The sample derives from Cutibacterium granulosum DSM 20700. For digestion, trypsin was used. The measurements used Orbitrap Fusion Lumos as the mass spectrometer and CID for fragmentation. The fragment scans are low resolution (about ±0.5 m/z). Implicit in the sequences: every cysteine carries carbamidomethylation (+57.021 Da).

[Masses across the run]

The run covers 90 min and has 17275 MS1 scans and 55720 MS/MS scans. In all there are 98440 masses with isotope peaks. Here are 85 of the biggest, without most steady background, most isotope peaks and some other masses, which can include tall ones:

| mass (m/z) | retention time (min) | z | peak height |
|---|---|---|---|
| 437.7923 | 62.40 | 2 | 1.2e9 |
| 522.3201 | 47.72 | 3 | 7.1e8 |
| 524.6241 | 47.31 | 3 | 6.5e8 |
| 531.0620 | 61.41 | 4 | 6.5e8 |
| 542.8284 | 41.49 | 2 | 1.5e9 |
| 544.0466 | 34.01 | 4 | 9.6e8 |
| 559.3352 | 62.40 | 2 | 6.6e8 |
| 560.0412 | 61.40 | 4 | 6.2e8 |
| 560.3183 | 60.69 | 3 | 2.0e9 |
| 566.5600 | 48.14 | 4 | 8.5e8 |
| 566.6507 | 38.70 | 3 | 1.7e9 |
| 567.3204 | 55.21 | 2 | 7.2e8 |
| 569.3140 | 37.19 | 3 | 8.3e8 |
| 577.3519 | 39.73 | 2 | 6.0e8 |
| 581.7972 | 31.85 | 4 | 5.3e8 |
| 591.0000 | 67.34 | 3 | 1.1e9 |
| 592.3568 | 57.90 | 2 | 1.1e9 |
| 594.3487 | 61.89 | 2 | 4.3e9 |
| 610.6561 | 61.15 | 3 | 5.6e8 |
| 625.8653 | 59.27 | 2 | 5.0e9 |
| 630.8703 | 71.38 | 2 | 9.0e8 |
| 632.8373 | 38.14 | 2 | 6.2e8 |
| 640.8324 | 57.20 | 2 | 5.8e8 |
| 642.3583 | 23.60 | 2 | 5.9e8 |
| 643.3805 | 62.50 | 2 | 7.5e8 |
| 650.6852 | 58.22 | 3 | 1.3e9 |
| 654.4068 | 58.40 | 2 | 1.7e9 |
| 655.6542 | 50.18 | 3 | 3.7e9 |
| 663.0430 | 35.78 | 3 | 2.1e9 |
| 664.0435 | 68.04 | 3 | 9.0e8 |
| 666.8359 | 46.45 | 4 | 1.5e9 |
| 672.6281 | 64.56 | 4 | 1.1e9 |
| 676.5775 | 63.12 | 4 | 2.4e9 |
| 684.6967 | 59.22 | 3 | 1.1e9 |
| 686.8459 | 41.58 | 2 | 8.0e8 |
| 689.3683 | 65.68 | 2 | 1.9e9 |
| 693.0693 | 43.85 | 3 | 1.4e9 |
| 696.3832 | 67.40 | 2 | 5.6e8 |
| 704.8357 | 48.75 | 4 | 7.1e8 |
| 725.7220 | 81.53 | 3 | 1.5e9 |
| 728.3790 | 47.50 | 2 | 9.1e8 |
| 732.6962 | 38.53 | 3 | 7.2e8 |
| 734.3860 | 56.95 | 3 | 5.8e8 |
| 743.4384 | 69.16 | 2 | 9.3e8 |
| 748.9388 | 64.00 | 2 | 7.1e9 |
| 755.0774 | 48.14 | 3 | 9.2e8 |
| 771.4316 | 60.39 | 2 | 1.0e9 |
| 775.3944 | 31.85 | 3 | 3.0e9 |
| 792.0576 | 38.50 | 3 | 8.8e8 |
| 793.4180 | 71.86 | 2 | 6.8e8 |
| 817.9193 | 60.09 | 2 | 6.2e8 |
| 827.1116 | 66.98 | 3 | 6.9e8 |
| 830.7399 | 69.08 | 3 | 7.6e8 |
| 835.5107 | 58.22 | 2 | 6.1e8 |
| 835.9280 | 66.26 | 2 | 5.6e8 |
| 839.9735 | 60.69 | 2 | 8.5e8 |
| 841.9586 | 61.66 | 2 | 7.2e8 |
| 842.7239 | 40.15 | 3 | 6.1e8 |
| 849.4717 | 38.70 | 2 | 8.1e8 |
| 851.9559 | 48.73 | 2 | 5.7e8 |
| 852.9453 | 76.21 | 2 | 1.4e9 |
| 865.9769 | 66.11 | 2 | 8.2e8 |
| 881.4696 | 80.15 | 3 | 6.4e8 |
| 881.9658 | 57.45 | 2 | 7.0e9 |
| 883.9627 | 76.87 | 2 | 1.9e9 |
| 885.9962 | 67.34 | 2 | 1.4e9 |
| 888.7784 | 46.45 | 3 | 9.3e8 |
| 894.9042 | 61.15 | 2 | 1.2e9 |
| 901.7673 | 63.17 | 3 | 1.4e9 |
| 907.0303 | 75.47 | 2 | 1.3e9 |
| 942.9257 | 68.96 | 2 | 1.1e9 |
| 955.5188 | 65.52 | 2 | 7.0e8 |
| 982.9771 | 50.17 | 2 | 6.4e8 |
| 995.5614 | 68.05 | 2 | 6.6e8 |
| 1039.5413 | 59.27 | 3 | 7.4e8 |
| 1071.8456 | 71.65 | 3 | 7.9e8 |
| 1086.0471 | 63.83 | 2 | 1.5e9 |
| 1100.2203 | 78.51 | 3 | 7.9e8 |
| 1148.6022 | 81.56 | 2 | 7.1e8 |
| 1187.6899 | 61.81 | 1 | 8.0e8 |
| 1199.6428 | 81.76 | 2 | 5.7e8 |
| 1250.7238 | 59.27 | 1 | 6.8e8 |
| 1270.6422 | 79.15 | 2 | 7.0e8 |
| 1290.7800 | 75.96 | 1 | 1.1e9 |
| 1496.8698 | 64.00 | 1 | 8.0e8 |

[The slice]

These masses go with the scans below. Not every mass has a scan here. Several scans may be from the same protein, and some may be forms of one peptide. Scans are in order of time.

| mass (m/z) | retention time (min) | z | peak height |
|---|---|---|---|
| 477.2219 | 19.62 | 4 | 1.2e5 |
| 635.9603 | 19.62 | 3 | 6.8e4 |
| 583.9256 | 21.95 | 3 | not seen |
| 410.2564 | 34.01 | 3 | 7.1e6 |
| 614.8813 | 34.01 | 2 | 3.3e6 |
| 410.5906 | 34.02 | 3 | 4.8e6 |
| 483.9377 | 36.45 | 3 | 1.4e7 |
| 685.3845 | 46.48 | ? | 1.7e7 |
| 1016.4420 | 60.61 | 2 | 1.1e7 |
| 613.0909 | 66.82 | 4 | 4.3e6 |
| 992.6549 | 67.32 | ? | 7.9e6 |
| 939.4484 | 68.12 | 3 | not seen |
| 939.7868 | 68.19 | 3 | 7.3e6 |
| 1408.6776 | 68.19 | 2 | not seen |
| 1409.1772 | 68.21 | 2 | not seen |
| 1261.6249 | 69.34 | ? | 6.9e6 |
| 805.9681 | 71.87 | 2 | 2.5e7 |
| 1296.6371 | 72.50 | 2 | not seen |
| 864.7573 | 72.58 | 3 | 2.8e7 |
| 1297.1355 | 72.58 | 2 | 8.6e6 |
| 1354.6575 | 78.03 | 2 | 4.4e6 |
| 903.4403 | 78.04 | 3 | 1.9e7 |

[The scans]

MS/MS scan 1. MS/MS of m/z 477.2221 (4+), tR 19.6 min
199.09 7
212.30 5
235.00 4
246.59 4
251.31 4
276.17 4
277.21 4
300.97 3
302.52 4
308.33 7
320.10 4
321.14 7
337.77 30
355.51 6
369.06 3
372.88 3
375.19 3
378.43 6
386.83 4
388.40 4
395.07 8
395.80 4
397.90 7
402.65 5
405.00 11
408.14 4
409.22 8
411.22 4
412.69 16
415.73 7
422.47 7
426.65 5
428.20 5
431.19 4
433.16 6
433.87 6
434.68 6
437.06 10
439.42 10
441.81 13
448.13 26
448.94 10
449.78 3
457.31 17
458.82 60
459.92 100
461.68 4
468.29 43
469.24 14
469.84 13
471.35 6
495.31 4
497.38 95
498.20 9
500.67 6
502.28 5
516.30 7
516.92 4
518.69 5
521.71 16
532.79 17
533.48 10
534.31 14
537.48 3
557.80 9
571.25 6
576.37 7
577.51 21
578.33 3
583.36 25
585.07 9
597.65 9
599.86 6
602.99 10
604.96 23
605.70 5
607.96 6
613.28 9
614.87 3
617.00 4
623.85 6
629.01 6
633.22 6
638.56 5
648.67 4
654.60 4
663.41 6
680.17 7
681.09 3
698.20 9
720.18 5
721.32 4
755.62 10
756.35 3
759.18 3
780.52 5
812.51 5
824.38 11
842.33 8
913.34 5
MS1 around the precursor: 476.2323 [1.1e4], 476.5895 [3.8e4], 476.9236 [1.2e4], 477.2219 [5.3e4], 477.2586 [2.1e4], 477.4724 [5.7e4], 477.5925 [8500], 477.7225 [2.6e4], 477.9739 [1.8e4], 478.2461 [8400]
Annotation: 516.30 is y4+, 337.77 is y6++ +AS, 497.38 is y9++ +GFD, 532.79 is y10++ +A, 604.96 is y12++ +GS, 583.36 is y16+++, 409.22 is b4+, 698.20 is b6+ +EC, 842.33 is b8+ +GS, 913.34 is b9+ +A, 457.31 is b9++, 824.38 is b8-H2O+
Top hit: TGIHECGSAGFDASQGRR, almost certain, 99%

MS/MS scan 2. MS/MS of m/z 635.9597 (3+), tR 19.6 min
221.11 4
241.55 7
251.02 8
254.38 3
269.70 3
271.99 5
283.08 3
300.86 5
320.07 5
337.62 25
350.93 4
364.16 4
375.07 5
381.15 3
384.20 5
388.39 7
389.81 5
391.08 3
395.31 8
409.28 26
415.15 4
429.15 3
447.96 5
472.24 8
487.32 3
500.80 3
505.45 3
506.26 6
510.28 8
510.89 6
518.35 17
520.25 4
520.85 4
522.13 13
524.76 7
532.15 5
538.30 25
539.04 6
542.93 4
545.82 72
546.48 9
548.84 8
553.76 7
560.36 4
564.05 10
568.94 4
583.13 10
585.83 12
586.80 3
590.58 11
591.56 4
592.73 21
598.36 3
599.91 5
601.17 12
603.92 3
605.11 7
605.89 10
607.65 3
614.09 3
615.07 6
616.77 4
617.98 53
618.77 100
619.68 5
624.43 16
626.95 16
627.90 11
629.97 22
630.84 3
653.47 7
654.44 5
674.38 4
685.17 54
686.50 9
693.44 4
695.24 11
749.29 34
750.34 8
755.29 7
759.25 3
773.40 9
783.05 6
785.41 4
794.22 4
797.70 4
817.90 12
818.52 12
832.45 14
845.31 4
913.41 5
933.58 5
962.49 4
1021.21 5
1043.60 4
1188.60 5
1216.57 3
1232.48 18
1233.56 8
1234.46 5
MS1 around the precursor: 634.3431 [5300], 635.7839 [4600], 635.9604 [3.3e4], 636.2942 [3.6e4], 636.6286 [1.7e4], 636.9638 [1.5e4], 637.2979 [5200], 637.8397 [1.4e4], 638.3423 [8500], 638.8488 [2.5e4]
The same neutral mass as scan 1, in a different charge state and at about the same time. Shared peaks include that scan's b4+, b9+ and y6++.
Annotation: 388.39 is y3+ +GRR, 674.38 is y6+ +ASQ, 337.62 is y6++, 395.31 is y7++ +D, 685.17 is y13++, 749.29 is y14++ +E, 817.90 is y15++ +H, 545.82 is y15+++, 409.28 is b4+, 538.30 is b5+ +E, 755.29 is b7+ +CG, 913.41 is b9+ +SA, 1232.48 is b12+ +GFD, 510.28 is a5+, 629.97 is prec-H2O+++, 1233.56 is b12+ 13C
Top hit: TGIHECGSAGFDASQGRR, almost certain, 99%

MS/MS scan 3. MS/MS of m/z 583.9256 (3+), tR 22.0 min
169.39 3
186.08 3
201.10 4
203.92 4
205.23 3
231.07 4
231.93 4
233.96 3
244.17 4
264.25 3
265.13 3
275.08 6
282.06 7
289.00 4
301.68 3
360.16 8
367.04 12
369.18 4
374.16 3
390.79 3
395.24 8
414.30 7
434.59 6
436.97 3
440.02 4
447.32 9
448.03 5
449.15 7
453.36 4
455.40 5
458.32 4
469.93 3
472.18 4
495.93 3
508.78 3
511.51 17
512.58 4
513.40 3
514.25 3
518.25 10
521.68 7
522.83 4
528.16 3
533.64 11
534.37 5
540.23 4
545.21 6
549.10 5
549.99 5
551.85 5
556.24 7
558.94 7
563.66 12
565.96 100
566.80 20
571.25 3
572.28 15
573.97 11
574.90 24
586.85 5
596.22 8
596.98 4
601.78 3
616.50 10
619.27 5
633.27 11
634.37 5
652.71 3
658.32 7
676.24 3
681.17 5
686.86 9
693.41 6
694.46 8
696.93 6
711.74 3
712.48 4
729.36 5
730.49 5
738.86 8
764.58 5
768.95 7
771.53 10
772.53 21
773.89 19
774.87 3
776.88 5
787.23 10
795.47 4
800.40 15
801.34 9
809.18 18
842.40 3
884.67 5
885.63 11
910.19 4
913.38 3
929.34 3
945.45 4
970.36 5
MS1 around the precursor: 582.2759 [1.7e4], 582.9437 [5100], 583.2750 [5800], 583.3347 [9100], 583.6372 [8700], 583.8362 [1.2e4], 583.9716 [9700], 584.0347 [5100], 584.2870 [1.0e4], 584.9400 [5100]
Relative to scan 1, this peptide measures about 156.10 Da lighter. Recurring here: that scan's b8+ and b9+. Moved by the same mass: that scan's y4+ to 360.16 (y3+ here).
Annotation: 360.16 is y3+ +QGR, 447.32 is y4+ +S, 518.25 is y5+ +A, 633.27 is y6+ +D, 842.40 is b8+, 913.38 is b9+ +A, 970.36 is b10+ +G, 686.86 is b14-H2O++, 634.37 is y6+ 13C
Top hit: TGIHECGSAGFDASQGR, more likely than not, 70%

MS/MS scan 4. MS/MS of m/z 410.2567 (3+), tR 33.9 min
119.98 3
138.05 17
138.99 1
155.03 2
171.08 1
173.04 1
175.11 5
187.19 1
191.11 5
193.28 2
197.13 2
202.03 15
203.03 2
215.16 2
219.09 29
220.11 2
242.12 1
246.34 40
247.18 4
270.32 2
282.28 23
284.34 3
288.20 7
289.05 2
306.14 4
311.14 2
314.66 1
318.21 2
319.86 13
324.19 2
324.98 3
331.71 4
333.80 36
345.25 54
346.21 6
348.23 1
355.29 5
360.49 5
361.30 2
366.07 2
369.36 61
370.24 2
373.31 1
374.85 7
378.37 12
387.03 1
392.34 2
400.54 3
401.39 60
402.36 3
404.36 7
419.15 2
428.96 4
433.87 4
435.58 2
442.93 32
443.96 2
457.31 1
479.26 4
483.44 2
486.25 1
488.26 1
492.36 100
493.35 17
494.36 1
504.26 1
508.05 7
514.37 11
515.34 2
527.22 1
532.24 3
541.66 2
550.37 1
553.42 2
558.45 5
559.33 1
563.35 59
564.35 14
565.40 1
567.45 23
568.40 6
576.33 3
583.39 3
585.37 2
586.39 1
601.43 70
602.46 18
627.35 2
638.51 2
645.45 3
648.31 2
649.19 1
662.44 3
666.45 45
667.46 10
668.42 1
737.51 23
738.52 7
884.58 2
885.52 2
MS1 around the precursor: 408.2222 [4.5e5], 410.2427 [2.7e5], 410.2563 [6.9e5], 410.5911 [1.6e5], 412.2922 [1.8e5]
Annotation: 175.11 is y1+ +R, 246.34 is y2+ +A, 345.25 is y3+ +V, 492.36 is y4+ +F, 563.35 is y5+ +A, 282.28 is y5++, 662.44 is y6+ +V, 331.71 is y6++, 508.05 is y9++ +RPV, 558.45 is y10++ +T, 567.45 is b5+, 284.34 is b5++, 666.45 is b6+ +V, 333.80 is b6++, 737.51 is b7+ +A, 369.36 is b7++, 884.58 is b8+ +F, 442.93 is b8++, 645.45 is y6-NH3+, 493.35 is y4+ 13C, 564.35 is y5+ 13C, 568.40 is b5+ 13C, 667.46 is b6+ 13C, 738.52 is b7+ 13C
Top hit: LTRPVVAFVAR, almost certain, 99%

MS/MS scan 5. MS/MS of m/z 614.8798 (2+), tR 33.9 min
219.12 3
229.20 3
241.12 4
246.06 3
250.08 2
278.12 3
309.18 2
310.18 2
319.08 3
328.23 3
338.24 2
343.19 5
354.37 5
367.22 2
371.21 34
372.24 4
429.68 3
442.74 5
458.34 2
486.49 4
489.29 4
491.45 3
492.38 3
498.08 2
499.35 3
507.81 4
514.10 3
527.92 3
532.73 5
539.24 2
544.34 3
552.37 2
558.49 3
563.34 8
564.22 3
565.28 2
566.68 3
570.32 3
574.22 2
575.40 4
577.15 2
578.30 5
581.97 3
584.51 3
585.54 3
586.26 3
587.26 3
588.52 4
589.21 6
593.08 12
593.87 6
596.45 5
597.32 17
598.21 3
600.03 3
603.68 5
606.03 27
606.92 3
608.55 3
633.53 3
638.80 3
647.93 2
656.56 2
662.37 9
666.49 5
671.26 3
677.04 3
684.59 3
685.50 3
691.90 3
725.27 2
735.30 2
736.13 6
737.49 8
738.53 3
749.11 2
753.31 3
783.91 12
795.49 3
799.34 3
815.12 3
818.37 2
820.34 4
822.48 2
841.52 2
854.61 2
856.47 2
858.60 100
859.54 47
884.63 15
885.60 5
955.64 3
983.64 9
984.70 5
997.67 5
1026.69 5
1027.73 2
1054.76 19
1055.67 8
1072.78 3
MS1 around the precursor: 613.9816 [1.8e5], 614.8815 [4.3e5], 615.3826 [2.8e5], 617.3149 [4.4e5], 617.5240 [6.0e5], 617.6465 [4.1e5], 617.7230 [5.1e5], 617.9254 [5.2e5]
Same neutral mass as scan 4, at another charge and at about the same time. The peaks in common include scan 4's b6+, b7+, b8+, y2+, y5+ and y6+.
Annotation: 246.06 is y2+ +AR, 563.34 is y5+ +AFV, 662.37 is y6+ +V, 858.60 is y8+ +PV, 371.21 is b3+ +LTR, 666.49 is b6+ +PVV, 737.49 is b7+ +A, 884.63 is b8+ +F, 983.64 is b9+ +V, 1054.76 is b10+ +A, 343.19 is a3+, 606.03 is prec-H2O++, 372.24 is b3+ 13C, 564.22 is y5+ 13C, 738.53 is b7+ 13C, 859.54 is y8+ 13C, 885.60 is b8+ 13C, 984.70 is b9+ 13C, 1055.67 is b10+ 13C
Top hit: LTRPVVAFVAR, almost certain, 99%

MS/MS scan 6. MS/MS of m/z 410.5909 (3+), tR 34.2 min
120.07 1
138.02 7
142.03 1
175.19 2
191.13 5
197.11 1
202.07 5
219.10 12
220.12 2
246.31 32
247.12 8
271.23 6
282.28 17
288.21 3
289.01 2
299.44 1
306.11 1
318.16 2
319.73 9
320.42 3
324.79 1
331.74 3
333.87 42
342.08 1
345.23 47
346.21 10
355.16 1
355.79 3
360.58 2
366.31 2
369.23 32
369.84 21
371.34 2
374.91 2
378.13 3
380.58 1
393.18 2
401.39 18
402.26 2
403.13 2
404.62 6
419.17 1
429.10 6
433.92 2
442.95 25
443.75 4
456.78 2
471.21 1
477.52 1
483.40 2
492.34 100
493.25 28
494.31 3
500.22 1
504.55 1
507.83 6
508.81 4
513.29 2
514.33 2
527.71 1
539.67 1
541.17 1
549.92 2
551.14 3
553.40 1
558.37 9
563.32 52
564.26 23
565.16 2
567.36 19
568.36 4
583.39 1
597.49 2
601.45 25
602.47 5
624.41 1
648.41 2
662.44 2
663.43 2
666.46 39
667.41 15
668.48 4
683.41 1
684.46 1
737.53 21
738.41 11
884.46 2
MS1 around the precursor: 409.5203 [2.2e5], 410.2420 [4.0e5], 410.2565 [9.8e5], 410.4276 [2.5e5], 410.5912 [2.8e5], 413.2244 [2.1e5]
Annotation: 175.19 is y1+ +R, 246.31 is y2+ +A, 345.23 is y3+ +V, 492.34 is y4+ +F, 563.32 is y5+ +A, 282.28 is y5++, 331.74 is y6++ +V, 507.83 is y9++ +RPV, 558.37 is y10++ +T, 567.36 is b5+, 666.46 is b6+ +V, 333.87 is b6++, 737.53 is b7+ +A, 369.23 is b7++, 884.46 is b8+ +F, 442.95 is b8++, 493.25 is y4+ 13C, 564.26 is y5+ 13C, 568.36 is b5+ 13C, 667.41 is b6+ 13C, 738.41 is b7+ 13C
Top hit: LTRPVVAFVAR at M+1, almost certain, 99%

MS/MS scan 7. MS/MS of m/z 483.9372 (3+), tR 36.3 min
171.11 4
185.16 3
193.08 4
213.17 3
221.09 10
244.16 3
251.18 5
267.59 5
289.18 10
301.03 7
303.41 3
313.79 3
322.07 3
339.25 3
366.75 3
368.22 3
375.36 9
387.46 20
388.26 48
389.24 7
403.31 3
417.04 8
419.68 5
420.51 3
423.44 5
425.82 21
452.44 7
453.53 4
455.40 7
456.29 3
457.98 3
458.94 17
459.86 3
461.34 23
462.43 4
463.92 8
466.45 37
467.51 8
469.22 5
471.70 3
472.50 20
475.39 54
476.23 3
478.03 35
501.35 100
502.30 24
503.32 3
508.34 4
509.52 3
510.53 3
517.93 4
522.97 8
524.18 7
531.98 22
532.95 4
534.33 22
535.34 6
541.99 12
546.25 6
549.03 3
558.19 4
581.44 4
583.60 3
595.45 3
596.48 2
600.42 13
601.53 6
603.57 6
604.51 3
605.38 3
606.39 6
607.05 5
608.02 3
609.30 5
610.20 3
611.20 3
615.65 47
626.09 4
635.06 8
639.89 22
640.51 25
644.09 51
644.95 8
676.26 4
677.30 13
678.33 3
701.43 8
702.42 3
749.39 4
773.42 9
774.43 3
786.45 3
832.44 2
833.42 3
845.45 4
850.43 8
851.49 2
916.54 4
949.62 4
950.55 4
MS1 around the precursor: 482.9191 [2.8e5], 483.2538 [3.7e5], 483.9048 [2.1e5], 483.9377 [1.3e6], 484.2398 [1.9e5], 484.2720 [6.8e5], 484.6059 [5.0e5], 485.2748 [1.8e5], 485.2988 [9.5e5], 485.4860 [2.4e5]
Annotation: 289.18 is y2+ +NR, 388.26 is y3+ +V, 501.35 is y4+ +L, 600.42 is y5+ +V, 701.43 is y6+ +T, 541.99 is y9++ +RPQ, 615.65 is y10++ +F, 644.09 is y11++ +G, 221.09 is b2+ +YG, 368.22 is b3+ +F, 749.39 is b6+ +RPQ, 375.36 is b6++, 850.43 is b7+ +T, 425.82 is b7++, 475.39 is b8++ +V, 531.98 is b9++ +L, 635.06 is y11-H2O++, 466.45 is b8-H2O++, 522.97 is b9-H2O++, 193.08 is a2+, 478.03 is prec-H2O+++, 389.24 is y3+ 13C, 502.30 is y4+ 13C, 601.53 is y5+ 13C, 702.42 is y6+ 13C, 851.49 is b7+ 13C
Top hit: YGFRPQTVLVNR, almost certain, 99%

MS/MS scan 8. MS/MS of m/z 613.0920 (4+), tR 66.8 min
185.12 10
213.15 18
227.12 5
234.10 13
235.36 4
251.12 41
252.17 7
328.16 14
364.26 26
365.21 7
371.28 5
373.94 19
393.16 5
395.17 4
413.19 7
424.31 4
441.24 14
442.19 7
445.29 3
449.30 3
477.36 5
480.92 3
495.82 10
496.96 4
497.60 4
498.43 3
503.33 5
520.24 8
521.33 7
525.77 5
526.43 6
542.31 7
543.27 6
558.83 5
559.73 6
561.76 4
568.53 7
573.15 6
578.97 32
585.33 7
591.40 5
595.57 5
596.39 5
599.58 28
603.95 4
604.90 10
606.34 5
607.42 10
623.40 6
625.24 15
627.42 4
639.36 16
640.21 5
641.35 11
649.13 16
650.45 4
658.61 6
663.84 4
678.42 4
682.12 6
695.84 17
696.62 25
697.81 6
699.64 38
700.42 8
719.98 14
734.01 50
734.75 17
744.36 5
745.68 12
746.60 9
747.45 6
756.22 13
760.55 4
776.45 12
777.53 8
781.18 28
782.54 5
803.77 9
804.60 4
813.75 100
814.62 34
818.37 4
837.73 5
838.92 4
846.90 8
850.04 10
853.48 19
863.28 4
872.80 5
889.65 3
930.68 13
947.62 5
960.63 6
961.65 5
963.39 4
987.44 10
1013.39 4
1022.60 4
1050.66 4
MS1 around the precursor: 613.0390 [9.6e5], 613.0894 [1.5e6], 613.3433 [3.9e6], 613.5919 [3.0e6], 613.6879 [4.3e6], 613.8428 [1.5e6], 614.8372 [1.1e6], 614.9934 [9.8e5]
Annotation: 520.24 is y4+, 649.13 is y5+ +E, 373.94 is y6++ +P, 639.36 is y10++, 695.84 is y11++ +L, 745.68 is y12++ +V, 781.18 is y13++ +A, 930.68 is y16++ +DAL, 987.44 is y17++ +I, 734.01 is y19+++ +LL, 251.12 is b2+ +LH, 364.26 is b3+ +L, 477.36 is b4+ +L, 776.45 is b7+ +IDA, 889.65 is b8+ +L, 960.63 is b9+ +A, 719.98 is b13++, 365.21 is b3+ 13C, 961.65 is b9+ 13C
Top hit: LHLLIDALAVLHEQHPEMTLR, almost certain, 99%

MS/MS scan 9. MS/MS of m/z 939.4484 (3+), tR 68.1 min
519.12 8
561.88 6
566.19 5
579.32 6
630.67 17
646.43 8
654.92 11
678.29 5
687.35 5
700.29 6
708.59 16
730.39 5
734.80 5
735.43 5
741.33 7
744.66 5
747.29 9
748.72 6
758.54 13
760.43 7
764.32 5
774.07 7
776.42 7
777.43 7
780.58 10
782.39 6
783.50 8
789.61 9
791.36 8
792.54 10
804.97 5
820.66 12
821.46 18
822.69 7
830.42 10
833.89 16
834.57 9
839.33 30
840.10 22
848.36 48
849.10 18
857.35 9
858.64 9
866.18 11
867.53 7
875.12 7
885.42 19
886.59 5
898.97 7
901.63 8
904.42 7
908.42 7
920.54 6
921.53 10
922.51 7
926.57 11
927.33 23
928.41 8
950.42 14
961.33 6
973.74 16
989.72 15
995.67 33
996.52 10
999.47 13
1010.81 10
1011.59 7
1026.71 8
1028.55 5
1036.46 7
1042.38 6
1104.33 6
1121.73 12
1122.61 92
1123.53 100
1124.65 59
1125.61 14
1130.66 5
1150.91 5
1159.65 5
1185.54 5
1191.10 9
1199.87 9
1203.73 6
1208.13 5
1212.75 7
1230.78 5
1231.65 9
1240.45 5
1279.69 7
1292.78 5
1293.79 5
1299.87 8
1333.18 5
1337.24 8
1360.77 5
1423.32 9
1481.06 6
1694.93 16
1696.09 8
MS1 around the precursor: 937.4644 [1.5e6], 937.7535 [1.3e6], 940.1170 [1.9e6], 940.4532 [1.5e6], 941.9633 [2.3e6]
Annotation: 708.59 is y6+, 839.33 is y7+ +M, 926.57 is y8+ +S, 1122.61 is y10+ +PV, 1292.78 is y12+ +GI, 820.66 is b7+, 654.92 is b12++, 791.36 is b15++ +SEG, 1694.93 is b16+ +I, 848.36 is b16++, 989.72 is b19++ +PVS, 821.46 is y7-H2O+, 908.42 is y8-H2O+, 789.61 is y15-H2O++, 1203.73 is b11-H2O+, 792.54 is a7+, 901.63 is b8-H2O+ or y25+++, 1293.79 is y12+ 13C, 1696.09 is b16+ 13C
Top hit: NHQVDLLVNTSSSEGIPVSMMEAMAR, highly likely, 90%

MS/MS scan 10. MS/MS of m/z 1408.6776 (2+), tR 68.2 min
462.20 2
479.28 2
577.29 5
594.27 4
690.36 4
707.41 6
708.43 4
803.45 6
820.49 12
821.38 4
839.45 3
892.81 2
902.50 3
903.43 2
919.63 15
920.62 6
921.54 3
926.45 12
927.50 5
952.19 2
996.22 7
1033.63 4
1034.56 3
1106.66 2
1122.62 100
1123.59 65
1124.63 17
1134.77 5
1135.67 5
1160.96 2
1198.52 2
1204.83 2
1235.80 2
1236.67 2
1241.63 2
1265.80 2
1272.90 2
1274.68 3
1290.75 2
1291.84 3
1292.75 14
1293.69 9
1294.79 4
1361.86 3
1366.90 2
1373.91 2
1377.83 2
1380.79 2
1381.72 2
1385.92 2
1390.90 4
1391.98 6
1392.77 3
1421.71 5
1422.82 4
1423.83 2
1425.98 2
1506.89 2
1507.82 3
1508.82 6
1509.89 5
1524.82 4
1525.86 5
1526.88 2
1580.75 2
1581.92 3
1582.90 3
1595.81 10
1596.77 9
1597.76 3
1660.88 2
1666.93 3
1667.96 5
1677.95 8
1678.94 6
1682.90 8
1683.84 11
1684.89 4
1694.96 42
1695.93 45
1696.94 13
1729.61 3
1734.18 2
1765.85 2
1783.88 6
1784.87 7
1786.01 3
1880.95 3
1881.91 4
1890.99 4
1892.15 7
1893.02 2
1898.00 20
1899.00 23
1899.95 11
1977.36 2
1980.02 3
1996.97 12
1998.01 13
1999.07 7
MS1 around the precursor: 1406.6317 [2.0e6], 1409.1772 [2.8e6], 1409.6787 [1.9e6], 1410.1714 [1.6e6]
The same neutral mass as scan 9, at another charge and at about the same time. Shared peaks include scan 9's b7+, b16+, y6+, y7+, y8+, y10+ and y12+.
Annotation: 708.43 is y6+, 839.45 is y7+ +M, 926.45 is y8+ +S, 1122.62 is y10+ +PV, 1235.80 is y11+ +I, 1292.75 is y12+ +G, 1421.71 is y13+ +E, 1508.82 is y14+ +S, 1595.81 is y15+ +S, 1682.90 is y16+ +S, 1783.88 is y17+ +T, 1898.00 is y18+ +N, 1996.97 is y19+ +V, 594.27 is b5+, 707.41 is b6+ +L, 820.49 is b7+ +L, 919.63 is b8+ +V, 1033.63 is b9+ +N, 1134.77 is b10+ +T, 1524.82 is b14+, 1581.92 is b15+ +G, 1694.96 is b16+ +I, 1890.99 is b18+ +PV, 1274.68 is y12-H2O+, 1880.95 is y18-NH3+, 1980.02 is y19-NH3+, 803.45 is b7-NH3+, 902.50 is b8-NH3+, 1204.83 is b11-NH3+, 1290.75 is b12-H2O+, 1291.84 is b12-NH3+, 1377.83 is b13-H2O+, 1506.89 is b14-H2O+, 1507.82 is b14-NH3+, 1677.95 is b16-NH3+, 1106.66 is a10+, 1666.93 is a16+, 920.62 is b8+ 13C, 927.50 is y8+ 13C, 1123.59 is y10+ 13C, 1236.67 is y11+ 13C, 1293.69 is y12+ 13C, 1422.82 is y13+ 13C, 1509.89 is y14+ 13C, 1582.90 is b15+ 13C, 1596.77 is y15+ 13C, 1678.94 is b16-NH3+ 13C, 1695.93 is b16+ 13C, 1784.87 is y17+ 13C, 1881.91 is y18-NH3+ 13C, 1899.00 is y18+ 13C, 1998.01 is y19+ 13C
Top hit: NHQVDLLVNTSSSEGIPVSMMEAMAR, almost certain, 99%

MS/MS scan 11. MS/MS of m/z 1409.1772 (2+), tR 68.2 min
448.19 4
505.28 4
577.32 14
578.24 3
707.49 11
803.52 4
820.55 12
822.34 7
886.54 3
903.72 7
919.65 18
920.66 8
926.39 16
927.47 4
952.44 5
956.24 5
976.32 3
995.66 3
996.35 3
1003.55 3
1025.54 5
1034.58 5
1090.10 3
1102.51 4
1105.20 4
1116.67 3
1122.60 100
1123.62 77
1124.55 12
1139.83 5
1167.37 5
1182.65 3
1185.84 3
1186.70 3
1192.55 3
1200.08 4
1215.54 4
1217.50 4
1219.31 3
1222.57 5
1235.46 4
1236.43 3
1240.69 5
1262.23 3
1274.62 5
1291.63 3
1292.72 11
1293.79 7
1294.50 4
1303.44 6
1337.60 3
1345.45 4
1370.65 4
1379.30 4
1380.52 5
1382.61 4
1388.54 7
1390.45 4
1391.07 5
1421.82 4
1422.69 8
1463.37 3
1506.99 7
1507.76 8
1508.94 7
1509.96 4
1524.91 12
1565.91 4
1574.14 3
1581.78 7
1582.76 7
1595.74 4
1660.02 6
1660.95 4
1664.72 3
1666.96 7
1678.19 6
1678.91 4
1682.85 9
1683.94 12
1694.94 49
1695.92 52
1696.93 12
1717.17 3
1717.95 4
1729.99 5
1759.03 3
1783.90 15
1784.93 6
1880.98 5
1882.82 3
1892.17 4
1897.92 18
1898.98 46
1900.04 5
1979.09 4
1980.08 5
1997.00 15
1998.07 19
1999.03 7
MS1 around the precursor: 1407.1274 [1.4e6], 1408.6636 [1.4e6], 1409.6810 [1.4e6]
Against scan 10, this peptide measures about 1.00 Da heavier. Shared peaks include scan 10's b7+, b8+, y8+, y10+, y13+, y15+, y16+ and y17+.
Annotation: 448.19 is y4+, 926.39 is y8+, 1025.54 is y9+ +V, 1122.60 is y10+ +P, 1421.82 is y13+ +EGI, 1595.74 is y15+ +SS, 1682.85 is y16+ +S, 1783.90 is y17+ +T, 1898.98 is y18+ +N(deam), 707.49 is b6+, 820.55 is b7+ +L, 919.65 is b8+ +V, 1034.58 is b9+ +N(deam), 1892.17 is b18+, 1979.09 is b19+ +S, 822.34 is y7-NH3+, 1880.98 is y18-H2O+, 803.52 is b7-NH3+, 1291.63 is b12-H2O+, 1507.76 is b14-H2O+, 1565.91 is b15-NH3+, 1678.91 is b16-NH3+, 577.32 is b5-NH3+ or y5+, 1292.72 is y12+ or b12-NH3+, 920.66 is b8+ 13C, 927.47 is y8+ 13C, 1123.62 is y10+ 13C, 1784.93 is y17+ 13C, 1900.04 is y18+ 13C
Top hit: NHQVDLLVN(deam)TSSSEGIPVSMMEAMAR, about even, 50%; NHQVDLLVNTSSSEGIPVSMMEAMAR at M+1, less likely, 35%
Deamidation and a 13C precursor both add about 1 Da.

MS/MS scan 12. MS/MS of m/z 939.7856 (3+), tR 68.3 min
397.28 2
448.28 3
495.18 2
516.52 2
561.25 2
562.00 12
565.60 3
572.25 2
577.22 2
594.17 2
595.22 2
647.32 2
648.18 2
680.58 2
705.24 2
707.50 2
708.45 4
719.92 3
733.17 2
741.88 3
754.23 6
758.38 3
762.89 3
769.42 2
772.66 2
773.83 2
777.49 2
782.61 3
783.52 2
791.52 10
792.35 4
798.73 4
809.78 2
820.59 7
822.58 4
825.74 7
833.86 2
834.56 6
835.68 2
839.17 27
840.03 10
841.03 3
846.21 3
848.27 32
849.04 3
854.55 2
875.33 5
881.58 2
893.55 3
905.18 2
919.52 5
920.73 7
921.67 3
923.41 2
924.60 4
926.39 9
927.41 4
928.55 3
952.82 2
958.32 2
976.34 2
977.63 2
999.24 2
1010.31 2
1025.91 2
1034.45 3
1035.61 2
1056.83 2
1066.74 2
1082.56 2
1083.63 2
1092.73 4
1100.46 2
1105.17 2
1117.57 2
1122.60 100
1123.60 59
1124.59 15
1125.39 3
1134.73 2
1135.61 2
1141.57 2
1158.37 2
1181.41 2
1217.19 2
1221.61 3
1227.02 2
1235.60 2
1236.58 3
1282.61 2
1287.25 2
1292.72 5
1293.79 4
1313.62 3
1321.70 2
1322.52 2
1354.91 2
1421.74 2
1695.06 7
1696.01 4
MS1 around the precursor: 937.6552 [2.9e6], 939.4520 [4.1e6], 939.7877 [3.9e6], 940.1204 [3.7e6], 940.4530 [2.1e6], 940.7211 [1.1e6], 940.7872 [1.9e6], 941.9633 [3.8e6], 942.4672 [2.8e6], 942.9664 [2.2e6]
Annotation: 448.28 is y4+, 708.45 is y6+ +ME, 926.39 is y8+ +SM, 1122.60 is y10+ +PV, 562.00 is y10++, 1235.60 is y11+ +I, 1292.72 is y12+ +G, 798.73 is y15++ +SSE, 999.24 is y19++, 820.59 is b7+, 919.52 is b8+ +V, 1221.61 is b11+ +NTS, 791.52 is b15++, 1695.06 is b16+ +I, 848.27 is b16++, 839.17 is b16-H2O++ or y7+, 927.41 is y8+ 13C, 1123.60 is y10+ 13C, 1293.79 is y12+ 13C, 1696.01 is b16+ 13C
Top hit: NHQVDLLVNTSSSEGIPVSMMEAMAR at M+1, almost certain, 98%

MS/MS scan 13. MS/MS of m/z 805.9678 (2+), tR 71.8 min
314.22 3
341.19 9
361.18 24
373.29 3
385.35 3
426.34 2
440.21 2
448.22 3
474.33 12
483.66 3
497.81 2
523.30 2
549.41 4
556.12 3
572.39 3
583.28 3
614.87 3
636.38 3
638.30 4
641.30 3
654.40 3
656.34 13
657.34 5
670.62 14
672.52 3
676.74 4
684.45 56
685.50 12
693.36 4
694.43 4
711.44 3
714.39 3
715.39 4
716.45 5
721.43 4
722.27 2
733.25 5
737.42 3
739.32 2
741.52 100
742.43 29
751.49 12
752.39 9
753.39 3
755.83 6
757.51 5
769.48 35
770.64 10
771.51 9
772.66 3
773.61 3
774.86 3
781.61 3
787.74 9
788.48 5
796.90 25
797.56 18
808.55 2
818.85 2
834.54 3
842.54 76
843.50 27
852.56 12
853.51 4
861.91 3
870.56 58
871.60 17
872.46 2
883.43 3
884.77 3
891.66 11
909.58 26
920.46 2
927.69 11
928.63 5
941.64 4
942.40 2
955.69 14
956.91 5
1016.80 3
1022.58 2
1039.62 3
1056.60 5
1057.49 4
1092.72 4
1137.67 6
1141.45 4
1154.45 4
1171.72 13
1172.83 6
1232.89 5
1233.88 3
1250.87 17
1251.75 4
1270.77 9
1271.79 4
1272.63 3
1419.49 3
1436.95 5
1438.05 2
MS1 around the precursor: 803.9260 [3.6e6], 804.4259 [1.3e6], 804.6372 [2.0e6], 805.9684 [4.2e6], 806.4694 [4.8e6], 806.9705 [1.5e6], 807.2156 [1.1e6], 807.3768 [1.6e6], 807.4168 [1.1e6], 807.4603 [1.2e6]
Annotation: 361.18 is y2+ +WR, 474.33 is y3+ +L, 684.45 is y5+ +PL, 741.52 is y6+ +G, 842.54 is y7+ +T, 955.69 is y8+ +L, 1056.60 is y9+ +T, 1171.72 is y10+ +D, 1270.77 is y11+ +V, 341.19 is b4+, 656.34 is b7+ +VDT, 769.48 is b8+ +L, 870.56 is b9+ +T, 927.69 is b10+ +G, 1137.67 is b12+ +PL, 1250.87 is b13+ +L, 1436.95 is b14+ +W, 1039.62 is y9-NH3+, 638.30 is b7-H2O+, 751.49 is b8-H2O+, 852.56 is b9-H2O+, 909.58 is b10-H2O+, 796.90 is prec-H2O++, 657.34 is b7+ 13C, 685.50 is y5+ 13C, 742.43 is y6+ 13C, 843.50 is y7+ 13C, 853.51 is b9-H2O+ 13C, 871.60 is b9+ 13C, 928.63 is b10+ 13C, 1172.83 is y10+ 13C, 1251.75 is b13+ 13C, 1271.79 is y11+ 13C, 1438.05 is b14+ 13C
Top hit: AVAVVDTLTGPLLWR, almost certain, 99%

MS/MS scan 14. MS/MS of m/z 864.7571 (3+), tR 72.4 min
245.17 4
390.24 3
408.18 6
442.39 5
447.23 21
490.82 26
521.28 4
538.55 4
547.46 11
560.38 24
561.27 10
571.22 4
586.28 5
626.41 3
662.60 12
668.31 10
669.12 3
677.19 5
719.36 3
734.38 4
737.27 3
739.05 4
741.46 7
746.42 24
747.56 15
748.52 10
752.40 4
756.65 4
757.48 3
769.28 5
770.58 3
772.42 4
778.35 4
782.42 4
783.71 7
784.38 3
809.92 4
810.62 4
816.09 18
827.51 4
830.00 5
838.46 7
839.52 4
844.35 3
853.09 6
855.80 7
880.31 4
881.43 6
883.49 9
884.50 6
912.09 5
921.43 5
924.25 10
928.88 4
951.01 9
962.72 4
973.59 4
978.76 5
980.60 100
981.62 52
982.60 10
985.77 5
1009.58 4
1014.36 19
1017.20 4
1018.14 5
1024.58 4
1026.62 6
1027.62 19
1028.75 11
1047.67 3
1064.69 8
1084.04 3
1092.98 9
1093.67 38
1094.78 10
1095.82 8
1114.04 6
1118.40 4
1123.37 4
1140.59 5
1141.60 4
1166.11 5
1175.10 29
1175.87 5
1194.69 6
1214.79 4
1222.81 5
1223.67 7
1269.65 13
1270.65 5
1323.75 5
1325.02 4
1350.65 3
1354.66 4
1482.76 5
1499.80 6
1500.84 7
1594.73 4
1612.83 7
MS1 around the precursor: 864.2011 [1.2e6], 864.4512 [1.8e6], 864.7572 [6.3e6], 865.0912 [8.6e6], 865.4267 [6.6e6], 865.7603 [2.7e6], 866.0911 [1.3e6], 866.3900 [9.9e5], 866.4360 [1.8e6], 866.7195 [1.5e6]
Annotation: 560.38 is y6+, 746.42 is y7+ +W, 883.49 is y8+ +H, 980.60 is y9+ +P, 490.82 is y9++, 1093.67 is y10+ +L, 547.46 is y10++, 1222.81 is y11+ +E, 1323.75 is y12+ +T, 662.60 is y12++, 1014.36 is y18++, 816.09 is y22+++, 245.17 is b2+ +FP, 408.18 is b3+ +Y, 752.40 is b7+, 1027.62 is b9+ +QF, 1140.59 is b10+ +L, 1269.65 is b11+ +E, 1499.80 is b13+ +TE, 1612.83 is b14+ +L, 924.25 is b16++ +PH, 1017.20 is b17++ +W, 734.38 is b7-H2O+, 1009.58 is b9-H2O+, 447.23 is y5+ or b4-H2O+, 1092.98 is y20++ or b19-H2O++, 561.27 is y6+ 13C, 747.56 is y7+ 13C, 884.50 is y8+ 13C, 981.62 is y9+ 13C, 1028.75 is b9+ 13C, 1094.78 is y10+ 13C, 1141.60 is b10+ 13C, 1270.65 is b11+ 13C
Top hit: FPYGTGEQFLETELPHWLGSGAR, almost certain, 99%

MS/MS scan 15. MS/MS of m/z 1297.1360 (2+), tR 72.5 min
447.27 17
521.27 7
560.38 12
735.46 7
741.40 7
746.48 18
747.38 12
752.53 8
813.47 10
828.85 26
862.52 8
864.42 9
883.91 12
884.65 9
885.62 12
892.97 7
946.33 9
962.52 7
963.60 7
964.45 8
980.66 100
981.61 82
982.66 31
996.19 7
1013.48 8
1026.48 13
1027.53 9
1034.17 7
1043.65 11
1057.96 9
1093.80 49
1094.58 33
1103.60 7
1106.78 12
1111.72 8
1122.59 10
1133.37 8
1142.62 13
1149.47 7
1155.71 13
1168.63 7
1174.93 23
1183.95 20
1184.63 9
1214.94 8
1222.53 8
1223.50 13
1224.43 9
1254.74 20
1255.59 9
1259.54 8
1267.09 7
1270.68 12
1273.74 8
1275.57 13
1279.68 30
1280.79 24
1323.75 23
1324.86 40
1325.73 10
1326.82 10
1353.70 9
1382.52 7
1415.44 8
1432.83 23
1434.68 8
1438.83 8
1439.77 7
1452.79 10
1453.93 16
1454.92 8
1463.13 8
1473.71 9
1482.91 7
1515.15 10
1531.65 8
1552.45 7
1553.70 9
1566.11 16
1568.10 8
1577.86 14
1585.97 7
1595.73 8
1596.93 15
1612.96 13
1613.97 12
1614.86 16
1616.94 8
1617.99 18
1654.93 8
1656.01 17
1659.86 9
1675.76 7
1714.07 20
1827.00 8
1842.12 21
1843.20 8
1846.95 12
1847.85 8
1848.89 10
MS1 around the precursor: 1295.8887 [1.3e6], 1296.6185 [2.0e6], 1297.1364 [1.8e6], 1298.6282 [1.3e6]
Annotation: 560.38 is y6+, 746.48 is y7+ +W, 980.66 is y9+ +PH, 1093.80 is y10+ +L, 1323.75 is y12+ +TE, 1452.79 is y13+ +E, 1566.11 is y14+ +L, 1174.93 is y21++, 1223.50 is y22++ +P, 752.53 is b7+, 1612.96 is b14+, 1846.95 is b16+ +PH, 962.52 is y9-H2O+, 963.60 is y9-NH3+, 1434.68 is y13-H2O+, 862.52 is b8-H2O+, 1122.59 is b10-H2O+, 1353.70 is b12-NH3+, 1482.91 is b13-NH3+, 447.27 is y5+ or b4-H2O+, 1613.97 is b14+ 13C, 1847.85 is b16+ 13C
Top hit: FPYGTGEQFLETELPHWLGSGAR at M+1, highly likely, 95%

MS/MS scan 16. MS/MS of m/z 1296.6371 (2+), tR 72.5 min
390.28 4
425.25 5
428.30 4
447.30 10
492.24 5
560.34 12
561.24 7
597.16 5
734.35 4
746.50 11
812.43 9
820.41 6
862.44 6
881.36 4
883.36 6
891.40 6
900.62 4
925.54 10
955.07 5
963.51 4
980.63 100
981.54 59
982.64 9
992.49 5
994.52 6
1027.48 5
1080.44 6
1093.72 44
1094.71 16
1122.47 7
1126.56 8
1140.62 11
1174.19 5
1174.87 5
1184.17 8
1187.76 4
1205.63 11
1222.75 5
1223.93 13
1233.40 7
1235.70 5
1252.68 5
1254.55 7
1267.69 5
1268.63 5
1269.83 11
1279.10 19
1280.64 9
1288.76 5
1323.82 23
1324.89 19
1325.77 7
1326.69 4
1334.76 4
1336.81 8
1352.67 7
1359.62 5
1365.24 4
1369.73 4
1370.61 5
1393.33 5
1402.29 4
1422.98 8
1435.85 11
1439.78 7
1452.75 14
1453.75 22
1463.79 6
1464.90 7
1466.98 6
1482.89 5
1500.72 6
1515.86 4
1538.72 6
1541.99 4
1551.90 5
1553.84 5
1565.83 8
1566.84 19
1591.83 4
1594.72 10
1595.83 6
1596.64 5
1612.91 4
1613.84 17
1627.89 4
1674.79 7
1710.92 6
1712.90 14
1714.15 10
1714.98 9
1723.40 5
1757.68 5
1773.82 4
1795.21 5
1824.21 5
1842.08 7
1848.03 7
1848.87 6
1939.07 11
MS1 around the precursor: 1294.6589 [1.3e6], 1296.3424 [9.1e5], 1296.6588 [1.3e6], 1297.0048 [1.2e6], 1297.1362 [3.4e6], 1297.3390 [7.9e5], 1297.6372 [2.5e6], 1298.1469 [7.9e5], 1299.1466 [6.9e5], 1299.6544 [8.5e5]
The same neutral mass as scan 14, at another charge and at about the same time. Recurring here: that scan's b14+, y6+, y7+, y8+, y9+, y10+, y11+ and y12+.
Annotation: 560.34 is y6+, 746.50 is y7+ +W, 883.36 is y8+ +H, 980.63 is y9+ +P, 1093.72 is y10+ +L, 1222.75 is y11+ +E, 1323.82 is y12+ +T, 1452.75 is y13+ +E, 1565.83 is y14+ +L, 1712.90 is y15+ +F, 1027.48 is b9+, 1140.62 is b10+ +L, 1269.83 is b11+ +E, 1370.61 is b12+ +T, 1612.91 is b14+ +EL, 963.51 is y9-NH3+, 1205.63 is y11-NH3+, 1435.85 is y13-NH3+, 734.35 is b7-H2O+, 862.44 is b8-H2O+, 1122.47 is b10-H2O+, 1252.68 is b11-NH3+, 1352.67 is b12-H2O+, 1594.72 is b14-H2O+, 447.30 is y5+ or b4-H2O+, 981.54 is y9+ 13C, 1094.71 is y10+ 13C, 1324.89 is y12+ 13C
Top hit: FPYGTGEQFLETELPHWLGSGAR, almost certain, 99%

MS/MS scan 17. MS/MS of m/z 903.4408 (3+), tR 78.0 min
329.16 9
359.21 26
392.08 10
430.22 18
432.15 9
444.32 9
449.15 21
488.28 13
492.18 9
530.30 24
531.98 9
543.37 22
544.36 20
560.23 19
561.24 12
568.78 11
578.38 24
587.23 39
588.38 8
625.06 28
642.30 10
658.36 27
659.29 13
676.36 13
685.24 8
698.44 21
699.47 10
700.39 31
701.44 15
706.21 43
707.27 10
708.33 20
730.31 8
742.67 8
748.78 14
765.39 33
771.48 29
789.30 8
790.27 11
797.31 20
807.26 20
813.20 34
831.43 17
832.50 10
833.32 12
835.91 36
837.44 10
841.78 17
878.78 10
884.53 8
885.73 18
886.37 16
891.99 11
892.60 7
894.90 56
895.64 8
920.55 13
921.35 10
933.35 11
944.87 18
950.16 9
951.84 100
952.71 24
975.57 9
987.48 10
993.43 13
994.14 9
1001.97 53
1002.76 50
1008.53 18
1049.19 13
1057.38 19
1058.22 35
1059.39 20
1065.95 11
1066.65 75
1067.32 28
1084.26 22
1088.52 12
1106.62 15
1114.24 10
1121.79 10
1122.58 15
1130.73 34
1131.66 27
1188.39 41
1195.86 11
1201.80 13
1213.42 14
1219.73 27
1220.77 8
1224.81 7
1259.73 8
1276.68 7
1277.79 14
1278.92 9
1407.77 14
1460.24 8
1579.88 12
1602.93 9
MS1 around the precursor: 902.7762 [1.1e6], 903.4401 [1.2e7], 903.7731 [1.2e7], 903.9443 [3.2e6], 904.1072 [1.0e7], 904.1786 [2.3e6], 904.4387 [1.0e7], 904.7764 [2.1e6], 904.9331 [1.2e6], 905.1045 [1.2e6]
Annotation: 359.21 is y3+ +SRP, 430.22 is y4+ +A, 543.37 is y5+ +L, 658.36 is y6+ +D, 771.48 is y7+ +I, 884.53 is y8+ +L, 625.06 is y11++ +INH, 698.44 is y12++ +F, 813.20 is y14++ +QT, 894.90 is y15++ +Y, 951.84 is y16++ +N, 1001.97 is y17++ +T, 1130.73 is y19++ +EQ, 1188.39 is y20++ +D, 449.15 is b4+, 706.21 is b6+ +EQ, 807.26 is b7+ +T, 560.23 is b5-H2O+, 789.30 is b7-H2O+, 790.27 is b7-NH3+, 659.29 is y6+ 13C, 707.27 is b6+ 13C
Top hit: ADFDEQTNYQTFINHLIDLASRP, almost certain, 99%

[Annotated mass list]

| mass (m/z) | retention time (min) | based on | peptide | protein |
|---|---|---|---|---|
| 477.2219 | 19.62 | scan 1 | TGIHECGSAGFDASQGRR | Cytidine and deoxycytidylate deaminase zinc-binding region (U1FA93) |
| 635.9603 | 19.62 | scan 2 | TGIHECGSAGFDASQGRR | Cytidine and deoxycytidylate deaminase zinc-binding region (U1FA93) |
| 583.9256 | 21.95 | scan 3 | TGIHECGSAGFDASQGR (uncertain) | Cytidine and deoxycytidylate deaminase zinc-binding region (U1FA93), if the peptide is right |
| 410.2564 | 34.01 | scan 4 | LTRPVVAFVAR | Glycosyl transferases group 1-like protein (U1GK84) |
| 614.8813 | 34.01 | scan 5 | LTRPVVAFVAR | Glycosyl transferases group 1-like protein (U1GK84) |
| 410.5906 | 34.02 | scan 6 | LTRPVVAFVAR at M+1 | Glycosyl transferases group 1-like protein (U1GK84) |
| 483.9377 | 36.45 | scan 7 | YGFRPQTVLVNR | Glycosyl transferases group 1-like protein (U1GK84) |
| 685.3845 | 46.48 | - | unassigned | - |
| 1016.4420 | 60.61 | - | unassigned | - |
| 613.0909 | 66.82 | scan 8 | LHLLIDALAVLHEQHPEMTLR | Glycosyl transferases group 1-like protein (U1GK84) |
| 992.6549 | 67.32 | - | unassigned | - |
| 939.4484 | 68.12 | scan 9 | NHQVDLLVNTSSSEGIPVSMMEAMAR | Glycosyl transferases group 1-like protein (U1GK84) |
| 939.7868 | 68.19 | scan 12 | NHQVDLLVNTSSSEGIPVSMMEAMAR at M+1 | Glycosyl transferases group 1-like protein (U1GK84) |
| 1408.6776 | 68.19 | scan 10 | NHQVDLLVNTSSSEGIPVSMMEAMAR | Glycosyl transferases group 1-like protein (U1GK84) |
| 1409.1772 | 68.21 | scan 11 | NHQVDLLVN(deam)TSSSEGIPVSMMEAMAR (uncertain) | Glycosyl transferases group 1-like protein (U1GK84) |
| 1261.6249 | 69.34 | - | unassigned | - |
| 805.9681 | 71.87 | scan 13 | AVAVVDTLTGPLLWR | Glycosyl transferases group 1-like protein (U1GK84) |
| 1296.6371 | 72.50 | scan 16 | FPYGTGEQFLETELPHWLGSGAR | Glycosyl transferases group 1-like protein (U1GK84) |
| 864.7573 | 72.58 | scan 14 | FPYGTGEQFLETELPHWLGSGAR | Glycosyl transferases group 1-like protein (U1GK84) |
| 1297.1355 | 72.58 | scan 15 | FPYGTGEQFLETELPHWLGSGAR at M+1 | Glycosyl transferases group 1-like protein (U1GK84) |
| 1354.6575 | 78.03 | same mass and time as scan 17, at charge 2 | ADFDEQTNYQTFINHLIDLASRP | Glycosyl transferases group 1-like protein (U1GK84) |
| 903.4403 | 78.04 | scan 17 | ADFDEQTNYQTFINHLIDLASRP | Glycosyl transferases group 1-like protein (U1GK84) |

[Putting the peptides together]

- Scans 4, 5, 6, 7, 8, 9, 10, 11, 12, 13, 14, 15, 16 and 17: 7 peptides of Glycosyl transferases group 1-like protein (H641_03637, U1GK84). These scans cover residues 65-87, 126-140, 151-161, 254-265, 299-319, 362-387 and 444-466 of its 466 residues.